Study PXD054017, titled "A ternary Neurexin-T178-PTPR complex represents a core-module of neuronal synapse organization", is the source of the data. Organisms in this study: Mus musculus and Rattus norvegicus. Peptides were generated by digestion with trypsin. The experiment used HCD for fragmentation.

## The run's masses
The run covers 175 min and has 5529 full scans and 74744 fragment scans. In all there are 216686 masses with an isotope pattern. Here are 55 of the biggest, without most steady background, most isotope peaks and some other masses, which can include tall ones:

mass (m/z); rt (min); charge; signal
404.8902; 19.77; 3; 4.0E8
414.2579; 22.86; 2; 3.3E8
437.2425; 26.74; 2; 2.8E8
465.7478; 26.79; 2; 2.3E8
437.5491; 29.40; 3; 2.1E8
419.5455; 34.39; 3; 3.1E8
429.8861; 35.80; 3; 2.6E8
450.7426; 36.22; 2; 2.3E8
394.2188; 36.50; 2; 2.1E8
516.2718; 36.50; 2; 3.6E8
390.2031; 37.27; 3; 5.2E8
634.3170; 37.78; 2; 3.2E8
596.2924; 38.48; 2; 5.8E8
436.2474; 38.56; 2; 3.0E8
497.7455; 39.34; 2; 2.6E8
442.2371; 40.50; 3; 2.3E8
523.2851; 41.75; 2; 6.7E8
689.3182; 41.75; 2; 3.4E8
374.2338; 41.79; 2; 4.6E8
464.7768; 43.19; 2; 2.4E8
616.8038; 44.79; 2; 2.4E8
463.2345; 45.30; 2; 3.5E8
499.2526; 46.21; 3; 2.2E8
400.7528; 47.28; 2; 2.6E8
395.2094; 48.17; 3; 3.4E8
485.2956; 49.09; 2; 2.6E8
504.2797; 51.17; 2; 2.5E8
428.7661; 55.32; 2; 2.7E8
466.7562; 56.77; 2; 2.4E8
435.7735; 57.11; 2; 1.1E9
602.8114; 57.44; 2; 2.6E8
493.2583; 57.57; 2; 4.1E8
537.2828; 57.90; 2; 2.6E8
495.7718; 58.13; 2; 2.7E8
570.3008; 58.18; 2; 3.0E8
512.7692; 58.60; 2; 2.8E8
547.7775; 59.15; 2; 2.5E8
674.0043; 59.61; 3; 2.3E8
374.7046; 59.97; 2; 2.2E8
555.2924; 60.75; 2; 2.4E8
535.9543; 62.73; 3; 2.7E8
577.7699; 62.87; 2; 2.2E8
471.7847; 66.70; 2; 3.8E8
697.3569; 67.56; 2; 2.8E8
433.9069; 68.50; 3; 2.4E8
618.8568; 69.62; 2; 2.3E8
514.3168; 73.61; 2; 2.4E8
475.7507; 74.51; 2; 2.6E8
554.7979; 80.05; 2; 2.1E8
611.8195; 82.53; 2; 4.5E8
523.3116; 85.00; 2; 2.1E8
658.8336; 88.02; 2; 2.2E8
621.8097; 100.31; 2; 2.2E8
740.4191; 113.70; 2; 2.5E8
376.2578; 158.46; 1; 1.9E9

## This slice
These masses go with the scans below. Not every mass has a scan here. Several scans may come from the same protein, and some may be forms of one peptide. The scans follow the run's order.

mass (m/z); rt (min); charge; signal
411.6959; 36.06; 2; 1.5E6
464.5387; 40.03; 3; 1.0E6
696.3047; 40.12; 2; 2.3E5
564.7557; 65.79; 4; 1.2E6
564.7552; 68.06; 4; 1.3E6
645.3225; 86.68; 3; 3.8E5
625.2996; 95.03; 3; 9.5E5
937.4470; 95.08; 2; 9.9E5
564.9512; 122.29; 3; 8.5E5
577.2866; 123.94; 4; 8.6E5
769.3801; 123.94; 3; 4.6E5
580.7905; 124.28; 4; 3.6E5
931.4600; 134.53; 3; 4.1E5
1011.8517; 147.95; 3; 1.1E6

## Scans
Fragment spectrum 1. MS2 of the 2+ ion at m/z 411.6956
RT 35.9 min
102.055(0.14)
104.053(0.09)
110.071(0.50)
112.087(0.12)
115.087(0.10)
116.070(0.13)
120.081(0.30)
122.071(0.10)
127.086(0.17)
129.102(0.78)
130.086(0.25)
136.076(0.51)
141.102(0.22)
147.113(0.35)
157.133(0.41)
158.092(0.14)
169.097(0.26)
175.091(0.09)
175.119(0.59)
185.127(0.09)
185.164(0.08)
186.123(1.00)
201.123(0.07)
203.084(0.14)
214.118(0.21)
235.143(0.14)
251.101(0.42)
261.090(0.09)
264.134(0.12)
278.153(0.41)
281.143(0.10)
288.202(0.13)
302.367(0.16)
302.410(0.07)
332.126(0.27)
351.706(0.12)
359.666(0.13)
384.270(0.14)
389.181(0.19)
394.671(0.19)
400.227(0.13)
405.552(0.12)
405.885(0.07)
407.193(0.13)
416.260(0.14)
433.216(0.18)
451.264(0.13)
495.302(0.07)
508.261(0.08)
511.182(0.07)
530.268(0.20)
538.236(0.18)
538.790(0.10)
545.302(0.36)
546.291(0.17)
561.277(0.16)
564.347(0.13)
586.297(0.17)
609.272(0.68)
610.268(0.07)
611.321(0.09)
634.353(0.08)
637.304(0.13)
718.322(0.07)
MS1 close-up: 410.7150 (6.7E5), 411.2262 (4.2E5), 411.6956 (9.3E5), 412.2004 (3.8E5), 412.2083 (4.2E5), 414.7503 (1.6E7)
Assigned peaks: 147.11 [y1 +K]; 278.15 [y2 +M]; 407.19 [y3 +E]; 538.24 [y4 +M]; 609.27 [y5 +A]; 214.12 [b2 +NV]; 129.10 [y1-H2O]; 130.09 [y1-NH3]; 389.18 [y3-H2O]; 186.12 [a2]; 332.13 [AME internal]; 102.06 [E immonium]; 104.05 [M immonium]; 610.27 [y5 13C]
ID: NVAMEMK (confidence 99%)
From: Adenylate cyclase type 1 (Adcy1, O88444)

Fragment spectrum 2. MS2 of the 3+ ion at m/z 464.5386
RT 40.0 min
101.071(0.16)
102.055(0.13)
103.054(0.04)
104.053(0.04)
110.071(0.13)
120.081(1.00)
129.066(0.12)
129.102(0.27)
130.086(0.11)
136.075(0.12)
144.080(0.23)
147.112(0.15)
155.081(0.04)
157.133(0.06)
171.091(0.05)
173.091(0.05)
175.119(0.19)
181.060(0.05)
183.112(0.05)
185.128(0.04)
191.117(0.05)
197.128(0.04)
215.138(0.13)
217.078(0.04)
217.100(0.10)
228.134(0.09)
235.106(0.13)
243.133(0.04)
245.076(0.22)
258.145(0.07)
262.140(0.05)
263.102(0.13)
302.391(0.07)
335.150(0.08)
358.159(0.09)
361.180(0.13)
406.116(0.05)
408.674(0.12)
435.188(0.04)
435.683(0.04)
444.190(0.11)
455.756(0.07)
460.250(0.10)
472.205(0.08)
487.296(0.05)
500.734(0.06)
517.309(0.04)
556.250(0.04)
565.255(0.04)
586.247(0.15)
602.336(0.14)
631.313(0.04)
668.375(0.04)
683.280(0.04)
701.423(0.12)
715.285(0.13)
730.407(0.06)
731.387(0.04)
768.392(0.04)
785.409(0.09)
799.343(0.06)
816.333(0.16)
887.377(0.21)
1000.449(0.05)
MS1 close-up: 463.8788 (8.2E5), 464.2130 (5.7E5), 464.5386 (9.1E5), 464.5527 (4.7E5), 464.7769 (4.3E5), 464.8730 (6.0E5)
Assigned peaks: 175.12 [y1 +R]; 335.15 [y2 +C(cam)]; 472.21 [y3 +H]; 586.25 [y4 +N]; 715.29 [y5 +E]; 358.16 [y5++]; 816.33 [y6 +T]; 408.67 [y6++]; 887.38 [y7 +A]; 444.19 [y7++]; 1000.45 [y8 +L]; 500.73 [y8++]; 565.26 [y9++ +E]; 263.10 [b2 +FD]; 435.19 [y7-H2O++]; 435.68 [y7-NH3++]; 556.25 [y9-H2O++]; 235.11 [a2]; 155.08 [AT-H2O internal]; 157.13 [LA-CO internal]; 173.09 [AT internal]; 185.13 [LA internal]; 215.14 [EL-CO internal]; 217.08 [DE-CO internal]; 243.13 [EL internal]; 245.08 [DE internal]; 102.06 [E immonium]; 110.07 [H immonium]; 120.08 [F immonium]
ID: FDELATENHC(cam)R (confidence 99%)
From: Adenylate cyclase type 1 (Adcy1, O88444)

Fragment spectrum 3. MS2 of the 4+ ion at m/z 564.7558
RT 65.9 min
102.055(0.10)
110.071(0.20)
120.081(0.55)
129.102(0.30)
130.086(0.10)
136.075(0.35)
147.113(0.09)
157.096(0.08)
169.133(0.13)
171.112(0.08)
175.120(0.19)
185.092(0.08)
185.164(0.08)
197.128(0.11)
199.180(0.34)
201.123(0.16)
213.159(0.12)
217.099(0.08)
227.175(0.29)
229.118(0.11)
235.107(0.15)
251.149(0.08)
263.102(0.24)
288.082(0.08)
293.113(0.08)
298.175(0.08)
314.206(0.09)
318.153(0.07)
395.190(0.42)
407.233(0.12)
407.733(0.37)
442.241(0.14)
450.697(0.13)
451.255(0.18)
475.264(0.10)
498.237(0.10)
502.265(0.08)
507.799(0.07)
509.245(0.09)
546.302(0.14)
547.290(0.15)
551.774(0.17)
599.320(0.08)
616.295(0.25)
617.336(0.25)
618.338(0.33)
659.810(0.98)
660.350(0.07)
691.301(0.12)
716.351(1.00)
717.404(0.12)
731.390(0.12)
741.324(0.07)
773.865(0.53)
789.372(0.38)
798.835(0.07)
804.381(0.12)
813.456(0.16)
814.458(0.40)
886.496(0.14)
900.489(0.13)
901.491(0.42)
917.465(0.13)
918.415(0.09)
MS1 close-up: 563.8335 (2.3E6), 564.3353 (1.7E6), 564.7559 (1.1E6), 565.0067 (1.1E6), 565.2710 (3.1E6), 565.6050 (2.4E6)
Assigned peaks: 175.12 [y1 +R]; 498.24 [y4 +GHE]; 318.15 [y5++ +H]; 789.37 [y7 +PG]; 395.19 [y7++]; 918.42 [y8 +E]; 509.25 [y9++ +V]; 741.32 [y13++]; 798.84 [y14++ +N(deam)]; 185.09 [b2-H2O]; 298.18 [b3-H2O]; 102.06 [E immonium]; 110.07 [H immonium]; 136.08 [Y immonium]
ID: TTLAC(cam)LN(deam)GDYEVEPGHGHER (confidence 40%) / something else (confidence 60%)
From: Adenylate cyclase type 1 (Adcy1, O88444), if the peptide is right

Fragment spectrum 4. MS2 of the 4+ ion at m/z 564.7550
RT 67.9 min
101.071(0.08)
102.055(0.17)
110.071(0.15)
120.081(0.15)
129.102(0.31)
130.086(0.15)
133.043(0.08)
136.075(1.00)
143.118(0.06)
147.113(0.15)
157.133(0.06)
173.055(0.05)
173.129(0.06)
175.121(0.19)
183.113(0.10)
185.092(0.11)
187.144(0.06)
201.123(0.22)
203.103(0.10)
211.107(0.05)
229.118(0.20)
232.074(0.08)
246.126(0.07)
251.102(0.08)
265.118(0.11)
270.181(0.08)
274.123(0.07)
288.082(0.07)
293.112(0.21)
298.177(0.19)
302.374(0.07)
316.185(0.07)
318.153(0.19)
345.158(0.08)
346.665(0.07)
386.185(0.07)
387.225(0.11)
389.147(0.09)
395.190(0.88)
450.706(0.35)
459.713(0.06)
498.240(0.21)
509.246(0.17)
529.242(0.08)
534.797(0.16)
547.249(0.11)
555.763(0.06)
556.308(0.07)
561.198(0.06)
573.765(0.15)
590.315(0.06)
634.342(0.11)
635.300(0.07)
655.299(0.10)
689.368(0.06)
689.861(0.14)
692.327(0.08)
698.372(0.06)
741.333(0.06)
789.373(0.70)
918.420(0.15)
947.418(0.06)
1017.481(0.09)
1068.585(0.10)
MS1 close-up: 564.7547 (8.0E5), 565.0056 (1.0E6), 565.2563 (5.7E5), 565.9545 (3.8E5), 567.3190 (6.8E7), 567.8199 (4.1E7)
Assigned peaks: 175.12 [y1 +R]; 498.24 [y4 +GHE]; 635.30 [y5 +H]; 318.15 [y5++]; 692.33 [y6 +G]; 346.67 [y6++]; 789.37 [y7 +P]; 395.19 [y7++]; 918.42 [y8 +E]; 459.71 [y8++]; 1017.48 [y9 +V]; 509.25 [y9++]; 573.77 [y10++ +E]; 655.30 [y11++ +Y]; 741.33 [y13++ +GD]; 203.10 [b2 +TT]; 316.19 [b3 +L]; 387.23 [b4 +A]; 547.25 [b5 +C(cam)]; 947.42 [b9]; 386.19 [y7-H2O++]; 450.71 [y8-H2O++]; 185.09 [b2-H2O]; 298.18 [b3-H2O]; 529.24 [b5-H2O]; 173.06 [N(deam)G internal]; 201.12 [LN(deam)-CO internal]; 229.12 [LN(deam) internal]; 232.07 [AC(cam) internal]; 246.13 [C(cam)L-CO internal]; 265.12 [YE-CO internal]; 274.12 [C(cam)L internal]; 288.08 [N(deam)GD internal]; 293.11 [YE internal]; 345.16 [LAC(cam) internal]; 389.15 [C(cam)LN(deam) internal]; 102.06 [E immonium]; 110.07 [H immonium]; 133.04 [C(cam) immonium]; 136.08 [Y immonium]
ID: TTLAC(cam)LN(deam)GDYEVEPGHGHER (confidence 40%) / something else (confidence 60%)
From: Adenylate cyclase type 1 (Adcy1, O88444), if the peptide is right

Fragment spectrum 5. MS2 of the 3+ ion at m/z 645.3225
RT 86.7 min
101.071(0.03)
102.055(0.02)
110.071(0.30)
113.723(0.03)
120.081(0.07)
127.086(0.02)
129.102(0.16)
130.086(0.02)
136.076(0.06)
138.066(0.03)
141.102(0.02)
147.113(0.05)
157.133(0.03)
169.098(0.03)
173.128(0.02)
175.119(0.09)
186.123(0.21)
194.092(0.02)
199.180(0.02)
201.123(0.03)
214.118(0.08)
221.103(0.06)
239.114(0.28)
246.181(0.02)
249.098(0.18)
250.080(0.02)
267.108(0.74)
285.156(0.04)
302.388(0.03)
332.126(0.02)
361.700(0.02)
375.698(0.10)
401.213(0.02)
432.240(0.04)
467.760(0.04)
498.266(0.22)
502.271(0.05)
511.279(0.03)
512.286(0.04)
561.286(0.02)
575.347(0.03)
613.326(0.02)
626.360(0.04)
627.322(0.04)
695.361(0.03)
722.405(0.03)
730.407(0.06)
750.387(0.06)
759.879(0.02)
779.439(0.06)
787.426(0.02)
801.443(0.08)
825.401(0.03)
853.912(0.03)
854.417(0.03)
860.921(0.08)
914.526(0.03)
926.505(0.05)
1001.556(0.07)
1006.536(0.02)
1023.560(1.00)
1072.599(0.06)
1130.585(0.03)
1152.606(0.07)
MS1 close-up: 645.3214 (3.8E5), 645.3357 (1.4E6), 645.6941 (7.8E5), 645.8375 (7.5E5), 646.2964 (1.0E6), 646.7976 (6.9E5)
Assigned peaks: 175.12 [y1 +R]; 401.21 [y3 +PE]; 498.27 [y4 +P]; 626.36 [y5 +K]; 1130.59 [y9]; 695.36 [y11++ +MK]; 759.88 [y12++ +E]; 825.40 [y13++ +M]; 860.92 [y14++ +A]; 214.12 [b2 +NV]; 285.16 [b3 +A]; 186.12 [a2]; 332.13 [AME internal]; 102.06 [E immonium]; 120.08 [F immonium]
ID: NVAMEMKEDFLKPPER (confidence 99%)
From: Adenylate cyclase type 1 (Adcy1, O88444)

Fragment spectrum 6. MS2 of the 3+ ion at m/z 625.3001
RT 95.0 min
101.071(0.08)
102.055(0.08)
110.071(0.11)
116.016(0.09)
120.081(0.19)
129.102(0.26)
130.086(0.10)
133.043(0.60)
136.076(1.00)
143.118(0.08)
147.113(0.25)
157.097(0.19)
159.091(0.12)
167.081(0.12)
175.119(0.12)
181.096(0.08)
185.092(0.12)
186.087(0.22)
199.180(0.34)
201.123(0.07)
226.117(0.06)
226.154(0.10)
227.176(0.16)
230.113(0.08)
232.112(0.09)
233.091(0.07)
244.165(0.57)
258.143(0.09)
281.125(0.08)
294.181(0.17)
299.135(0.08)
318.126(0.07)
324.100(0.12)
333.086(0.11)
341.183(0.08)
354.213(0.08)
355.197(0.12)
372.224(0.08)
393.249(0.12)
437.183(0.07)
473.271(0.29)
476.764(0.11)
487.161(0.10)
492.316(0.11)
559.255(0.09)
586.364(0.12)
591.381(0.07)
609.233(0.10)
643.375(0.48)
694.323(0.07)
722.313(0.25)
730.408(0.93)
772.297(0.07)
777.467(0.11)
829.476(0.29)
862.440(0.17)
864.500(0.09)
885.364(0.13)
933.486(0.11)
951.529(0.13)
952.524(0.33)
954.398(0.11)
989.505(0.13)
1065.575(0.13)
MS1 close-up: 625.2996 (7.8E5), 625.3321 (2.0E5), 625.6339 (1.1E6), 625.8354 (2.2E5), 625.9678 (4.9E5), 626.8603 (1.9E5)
Assigned peaks: 147.11 [y1 +K]; 244.17 [y2 +P]; 372.22 [y3 +Q]; 473.27 [y4 +T]; 643.38 [y6 +GL]; 730.41 [y7 +S]; 829.48 [y8 +V]; 989.51 [y9 +C(cam)]; 227.18 [b2 +IL]; 559.26 [b5 +GDC(cam)]; 722.31 [b6 +Y]; 129.10 [y1-H2O]; 130.09 [y1-NH3]; 226.15 [y2-H2O]; 354.21 [y3-H2O]; 355.20 [y3-NH3]; 199.18 [a2]; 694.32 [a6]; 226.12 [QP internal]; 230.11 [TQ internal]; 258.14 [SGL internal]; 324.10 [C(cam)Y internal]; 333.09 [GDC(cam) internal]; 487.16 [C(cam)YY internal]; 101.07 [Q immonium]; 133.04 [C(cam) immonium]; 136.08 [Y immonium]
ID: ILGDC(cam)YYC(cam)VSGLTQPK (confidence 99%)
From: Adenylate cyclase type 1 (Adcy1, O88444)

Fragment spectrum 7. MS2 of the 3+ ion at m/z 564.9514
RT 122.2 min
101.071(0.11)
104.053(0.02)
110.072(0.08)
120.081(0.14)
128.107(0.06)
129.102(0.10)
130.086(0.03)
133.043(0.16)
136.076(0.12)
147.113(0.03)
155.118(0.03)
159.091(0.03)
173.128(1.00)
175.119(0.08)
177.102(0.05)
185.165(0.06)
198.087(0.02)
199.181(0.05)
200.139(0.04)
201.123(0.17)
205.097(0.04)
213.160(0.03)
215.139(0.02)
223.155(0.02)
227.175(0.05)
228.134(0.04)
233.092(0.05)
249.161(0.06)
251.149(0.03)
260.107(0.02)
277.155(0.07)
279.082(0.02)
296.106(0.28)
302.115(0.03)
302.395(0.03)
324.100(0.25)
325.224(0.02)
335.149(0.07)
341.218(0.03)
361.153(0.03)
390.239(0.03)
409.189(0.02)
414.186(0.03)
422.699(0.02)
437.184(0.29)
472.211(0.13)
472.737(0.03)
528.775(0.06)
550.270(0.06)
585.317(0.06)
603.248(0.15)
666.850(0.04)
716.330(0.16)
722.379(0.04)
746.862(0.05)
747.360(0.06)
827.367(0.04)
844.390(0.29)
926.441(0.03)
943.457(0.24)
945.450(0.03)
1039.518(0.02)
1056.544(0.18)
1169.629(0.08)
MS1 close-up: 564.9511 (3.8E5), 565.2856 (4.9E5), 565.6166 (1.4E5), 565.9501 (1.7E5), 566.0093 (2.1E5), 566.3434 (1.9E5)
Assigned peaks: 175.12 [y1 +R]; 335.15 [y2 +C(cam)]; 472.21 [y3 +H]; 603.25 [y4 +M]; 716.33 [y5 +L]; 844.39 [y6 +Q]; 422.70 [y6++]; 943.46 [y7 +V]; 1056.54 [y8 +L]; 528.78 [y8++]; 1169.63 [y9 +L]; 585.32 [y9++]; 666.85 [y10++ +Y]; 746.86 [y11++ +C(cam)]; 201.12 [b2 +TV]; 361.15 [b3 +C(cam)]; 827.37 [y6-NH3]; 414.19 [y6-NH3++]; 1039.52 [y8-NH3]; 173.13 [a2]; 185.17 [LV-CO internal]; 199.18 [LL-CO internal]; 200.14 [VQ-CO internal]; 213.16 [LV internal]; 227.18 [LL internal]; 228.13 [VQ internal]; 249.16 [YL-CO internal]; 260.11 [VC(cam) internal]; 277.16 [YL internal]; 296.11 [C(cam)Y-CO internal]; 324.10 [C(cam)Y internal]; 341.22 [LVQ internal]; 390.24 [YLL internal]; 437.18 [C(cam)YL internal]; 550.27 [C(cam)YLL internal]; 101.07 [Q immonium]; 104.05 [M immonium]; 110.07 [H immonium]; 133.04 [C(cam) immonium]; 136.08 [Y immonium]; 747.36 [y11++ 13C]
ID: TVC(cam)YLLVQLMHC(cam)R (confidence 99%)
From: Adenylate cyclase type 1 (Adcy1, O88444)

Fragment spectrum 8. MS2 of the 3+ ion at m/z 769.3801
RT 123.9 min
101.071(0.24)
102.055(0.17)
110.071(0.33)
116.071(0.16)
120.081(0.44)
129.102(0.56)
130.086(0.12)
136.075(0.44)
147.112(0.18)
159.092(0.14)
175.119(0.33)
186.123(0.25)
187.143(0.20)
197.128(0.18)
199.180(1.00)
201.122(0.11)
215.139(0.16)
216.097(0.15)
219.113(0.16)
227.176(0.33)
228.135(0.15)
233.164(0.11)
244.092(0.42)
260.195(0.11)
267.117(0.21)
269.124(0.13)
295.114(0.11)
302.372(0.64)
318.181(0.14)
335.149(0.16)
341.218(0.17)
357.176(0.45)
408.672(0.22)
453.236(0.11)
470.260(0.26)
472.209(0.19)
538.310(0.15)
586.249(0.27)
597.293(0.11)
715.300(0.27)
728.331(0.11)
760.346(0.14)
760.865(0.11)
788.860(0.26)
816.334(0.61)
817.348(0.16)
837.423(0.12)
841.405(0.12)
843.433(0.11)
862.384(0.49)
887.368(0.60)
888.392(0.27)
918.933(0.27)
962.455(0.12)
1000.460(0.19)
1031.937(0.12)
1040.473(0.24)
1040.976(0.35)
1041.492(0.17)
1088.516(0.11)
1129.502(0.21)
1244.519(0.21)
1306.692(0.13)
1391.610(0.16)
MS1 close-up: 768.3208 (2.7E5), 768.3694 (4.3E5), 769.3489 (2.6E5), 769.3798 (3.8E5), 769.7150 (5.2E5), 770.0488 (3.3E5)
Relative to scan 2, this peptide measures about 914.52 Da heavier. Recurring here: that scan's y2, y3, y4, y5, y6, y6++, y7 and y8.
Assigned peaks: 175.12 [y1 +R]; 335.15 [y2 +C(cam)]; 472.21 [y3 +H]; 586.25 [y4 +N]; 715.30 [y5 +E]; 816.33 [y6 +T]; 408.67 [y6++]; 887.37 [y7 +A]; 1000.46 [y8 +L]; 1129.50 [y9 +E]; 1244.52 [y10 +D]; 1391.61 [y11 +F]; 760.35 [y12++ +K]; 788.86 [y13++ +G]; 862.38 [y14++ +F]; 918.93 [y15++ +L]; 1040.47 [y17++ +NE]; 227.18 [b2 +LL]; 341.22 [b3 +N]; 470.26 [b4 +E]; 1306.69 [b11]; 1088.52 [y18-NH3++]; 453.24 [b4-NH3]; 199.18 [a2]; 186.12 [GK internal]; 216.10 [NE-CO internal]; 228.14 [LN internal]; 244.09 [NE internal]; 318.18 [LFG internal]; 357.18 [LNE internal]; 102.06 [E immonium]; 110.07 [H immonium]; 120.08 [F immonium]; 817.35 [y6 13C]; 1040.98 [y17++ 13C]; 1041.49 [y17++ 13C2]
ID: LLNELFGKFDELATENHC(cam)R (confidence 99%)
From: Adenylate cyclase type 1 (Adcy1, O88444)

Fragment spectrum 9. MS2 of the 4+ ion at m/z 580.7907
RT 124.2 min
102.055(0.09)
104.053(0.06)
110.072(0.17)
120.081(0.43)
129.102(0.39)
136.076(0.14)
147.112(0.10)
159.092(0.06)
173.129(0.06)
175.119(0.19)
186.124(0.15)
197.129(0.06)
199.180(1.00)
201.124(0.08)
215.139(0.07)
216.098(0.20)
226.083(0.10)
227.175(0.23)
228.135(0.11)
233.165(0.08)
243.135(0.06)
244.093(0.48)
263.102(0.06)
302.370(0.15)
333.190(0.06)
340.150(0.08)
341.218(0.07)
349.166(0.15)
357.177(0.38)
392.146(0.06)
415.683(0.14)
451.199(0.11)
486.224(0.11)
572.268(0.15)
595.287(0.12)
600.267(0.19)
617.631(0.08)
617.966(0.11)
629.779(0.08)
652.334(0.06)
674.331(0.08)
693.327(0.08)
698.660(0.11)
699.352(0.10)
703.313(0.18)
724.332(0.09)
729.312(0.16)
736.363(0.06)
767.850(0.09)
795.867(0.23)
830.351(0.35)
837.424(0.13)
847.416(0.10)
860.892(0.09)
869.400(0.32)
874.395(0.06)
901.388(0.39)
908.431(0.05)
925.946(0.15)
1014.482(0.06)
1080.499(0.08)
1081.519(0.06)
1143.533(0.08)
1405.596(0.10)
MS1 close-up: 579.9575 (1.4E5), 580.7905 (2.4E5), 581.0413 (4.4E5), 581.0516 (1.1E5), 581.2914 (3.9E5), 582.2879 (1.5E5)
Against scan 8, this peptide measures about 14.02 Da heavier. The peaks in common include that scan's b2, b3 and y1. Shifted by that mass: scan 8's y2 to 349.17, y3 to 486.22, y4 to 600.27, y5 to 729.31, y6 to 830.35.
Assigned peaks: 175.12 [y1 +R]; 349.17 [y2 +C(pam)]; 486.22 [y3 +H]; 600.27 [y4 +N]; 729.31 [y5 +E]; 830.35 [y6 +T]; 415.68 [y6++]; 901.39 [y7 +A]; 451.20 [y7++]; 1014.48 [y8 +L]; 1143.53 [y9 +E]; 572.27 [y9++]; 629.78 [y10++ +D]; 1405.60 [y11 +F]; 703.31 [y11++]; 795.87 [y13++ +GK]; 869.40 [y14++ +F]; 925.95 [y15++ +L]; 617.63 [y15+++]; 698.66 [y17+++ +NE]; 736.36 [y18+++ +L]; 227.18 [b2 +LL]; 341.22 [b3 +N]; 860.89 [y14-NH3++]; 199.18 [a2]; 186.12 [GK internal]; 215.14 [EL-CO internal]; 216.10 [NE-CO internal]; 226.08 [NE-H2O internal]; 228.14 [LN internal]; 243.14 [EL internal]; 244.09 [NE internal]; 263.10 [FD internal]; 333.19 [FGK internal]; 357.18 [LNE internal]; 392.15 [FDE internal]; 102.06 [E immonium]; 110.07 [H immonium]; 120.08 [F immonium]; 617.97 [y15+++ 13C]
ID: LLNELFGKFDELATENHC(pam)R (confidence 90%)
From: Adenylate cyclase type 1 (Adcy1, O88444)

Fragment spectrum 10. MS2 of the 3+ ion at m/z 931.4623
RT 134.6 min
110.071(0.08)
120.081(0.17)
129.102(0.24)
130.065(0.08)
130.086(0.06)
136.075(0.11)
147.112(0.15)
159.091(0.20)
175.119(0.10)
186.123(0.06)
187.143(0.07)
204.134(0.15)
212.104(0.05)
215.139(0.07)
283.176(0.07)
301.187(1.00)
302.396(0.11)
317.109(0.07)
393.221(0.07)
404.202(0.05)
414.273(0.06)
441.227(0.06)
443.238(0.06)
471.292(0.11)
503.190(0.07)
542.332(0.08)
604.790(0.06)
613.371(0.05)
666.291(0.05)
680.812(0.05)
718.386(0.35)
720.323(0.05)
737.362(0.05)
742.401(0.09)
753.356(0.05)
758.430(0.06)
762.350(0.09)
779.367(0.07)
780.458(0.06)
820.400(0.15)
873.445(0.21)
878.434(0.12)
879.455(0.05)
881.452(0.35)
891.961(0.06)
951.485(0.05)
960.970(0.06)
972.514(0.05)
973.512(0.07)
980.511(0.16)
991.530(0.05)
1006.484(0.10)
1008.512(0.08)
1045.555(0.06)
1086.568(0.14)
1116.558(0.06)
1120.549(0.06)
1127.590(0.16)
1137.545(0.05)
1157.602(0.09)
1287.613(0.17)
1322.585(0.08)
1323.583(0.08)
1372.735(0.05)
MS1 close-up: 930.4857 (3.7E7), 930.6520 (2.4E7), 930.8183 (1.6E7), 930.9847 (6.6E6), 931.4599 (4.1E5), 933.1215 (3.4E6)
Assigned peaks: 147.11 [y1 +K]; 204.13 [y2 +G]; 301.19 [y3 +P]; 414.27 [y4 +L]; 471.29 [y5 +G]; 542.33 [y6 +A]; 613.37 [y7 +A]; 742.40 [y8 +E]; 873.45 [y9 +M]; 972.51 [y10 +V]; 1086.57 [y11 +N]; 1157.60 [y12 +A]; 443.24 [b3 +KWQ]; 820.40 [b6 +YDV]; 1006.48 [b7 +W]; 1322.59 [b10 +SND]; 129.10 [y1-H2O]; 130.09 [y1-NH3]; 186.12 [y2-H2O]; 283.18 [y3-H2O]; 753.36 [b12-NH3++]; 951.49 [b16-H2O++]; 187.14 [TL-CO internal]; 215.14 [TL internal]; 317.11 [SND internal]; 503.19 [WSND internal]; 136.08 [Y immonium]; 159.09 [W immonium]; 1323.58 [b10 13C]
ID: KWQYDVWSNDVTLANVMEAAGLPGK (confidence 99%)
From: Adenylate cyclase type 1 (Adcy1, O88444)

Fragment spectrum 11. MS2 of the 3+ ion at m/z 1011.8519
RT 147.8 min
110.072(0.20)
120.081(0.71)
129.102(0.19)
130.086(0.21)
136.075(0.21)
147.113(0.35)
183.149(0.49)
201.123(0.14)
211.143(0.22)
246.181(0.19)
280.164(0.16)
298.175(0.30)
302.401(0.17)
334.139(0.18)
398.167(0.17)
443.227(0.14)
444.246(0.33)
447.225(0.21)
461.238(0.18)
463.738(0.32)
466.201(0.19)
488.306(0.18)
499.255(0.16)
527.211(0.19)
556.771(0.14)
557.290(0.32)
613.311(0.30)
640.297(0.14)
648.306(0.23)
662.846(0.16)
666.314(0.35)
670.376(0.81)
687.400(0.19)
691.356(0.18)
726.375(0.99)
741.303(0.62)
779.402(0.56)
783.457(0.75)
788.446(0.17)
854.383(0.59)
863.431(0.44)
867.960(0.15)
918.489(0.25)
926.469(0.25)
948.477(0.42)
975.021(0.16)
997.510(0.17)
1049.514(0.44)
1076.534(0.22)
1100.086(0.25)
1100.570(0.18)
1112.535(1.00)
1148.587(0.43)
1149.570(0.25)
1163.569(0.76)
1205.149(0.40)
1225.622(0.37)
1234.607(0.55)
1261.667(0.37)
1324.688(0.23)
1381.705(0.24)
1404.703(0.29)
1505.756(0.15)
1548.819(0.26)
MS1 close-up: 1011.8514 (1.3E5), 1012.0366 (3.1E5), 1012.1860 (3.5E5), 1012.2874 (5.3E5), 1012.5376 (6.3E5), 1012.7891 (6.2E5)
Assigned peaks: 147.11 [y1 +K]; 246.18 [y2 +V]; 488.31 [y4 +EL]; 687.40 [y6 +AQ]; 788.45 [y7 +T]; 948.48 [y8 +C(cam)]; 1076.53 [y9 +Q]; 1163.57 [y10 +S]; 1234.61 [y11 +A]; 1404.70 [y13 +GL]; 1505.76 [y14 +T]; 466.20 [b4]; 666.31 [b6 +SI]; 779.40 [b7 +L]; 926.47 [b8 +F]; 463.74 [b8++]; 997.51 [b9 +A]; 499.26 [b9++]; 1112.54 [b10 +D]; 556.77 [b10++]; 1225.62 [b11 +I]; 613.31 [b11++]; 1324.69 [b12 +V]; 662.85 [b12++]; 1381.71 [b13 +G]; 691.36 [b13++]; 129.10 [y1-H2O]; 130.09 [y1-NH3]; 670.38 [y6-NH3]; 648.31 [b6-H2O]; 201.12 [SI internal]; 334.14 [FAD internal]; 447.23 [LFAD internal]; 110.07 [H immonium]; 120.08 [F immonium]
ID: HDNVSILFADIVGFTGLASQC(cam)TAQELVK (confidence 99%)
From: Adenylate cyclase type 1 (Adcy1, O88444)

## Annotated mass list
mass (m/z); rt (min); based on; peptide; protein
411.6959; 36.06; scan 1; NVAMEMK; Adcy1
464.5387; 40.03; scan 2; FDELATENHC(cam)R; Adcy1
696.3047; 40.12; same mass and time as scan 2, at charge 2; FDELATENHC(cam)R; Adcy1
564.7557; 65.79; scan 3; TTLAC(cam)LN(deam)GDYEVEPGHGHER (only a guess); Adcy1, if the peptide is right
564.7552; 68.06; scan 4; TTLAC(cam)LN(deam)GDYEVEPGHGHER (only a guess); Adcy1, if the peptide is right
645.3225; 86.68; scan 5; NVAMEMKEDFLKPPER; Adcy1
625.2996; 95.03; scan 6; ILGDC(cam)YYC(cam)VSGLTQPK; Adcy1
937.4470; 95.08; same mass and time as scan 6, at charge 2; ILGDC(cam)YYC(cam)VSGLTQPK; Adcy1
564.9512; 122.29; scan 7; TVC(cam)YLLVQLMHC(cam)R; Adcy1
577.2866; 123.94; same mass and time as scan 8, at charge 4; LLNELFGKFDELATENHC(cam)R; Adcy1
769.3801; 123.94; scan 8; LLNELFGKFDELATENHC(cam)R; Adcy1
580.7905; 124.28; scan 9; LLNELFGKFDELATENHC(pam)R; Adcy1
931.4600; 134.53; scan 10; KWQYDVWSNDVTLANVMEAAGLPGK; Adcy1
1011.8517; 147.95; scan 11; HDNVSILFADIVGFTGLASQC(cam)TAQELVK; Adcy1

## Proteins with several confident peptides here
- Scans 1, 2, 5, 6, 7, 8, 9, 10 and 11: 8 peptides of Adenylate cyclase type 1 (Adcy1, O88444). These scans cover residues 273-288, 298-344, 348-363, 412-436 and 502-514 of its 1118 residues. Scans 3 and 4 may belong here too.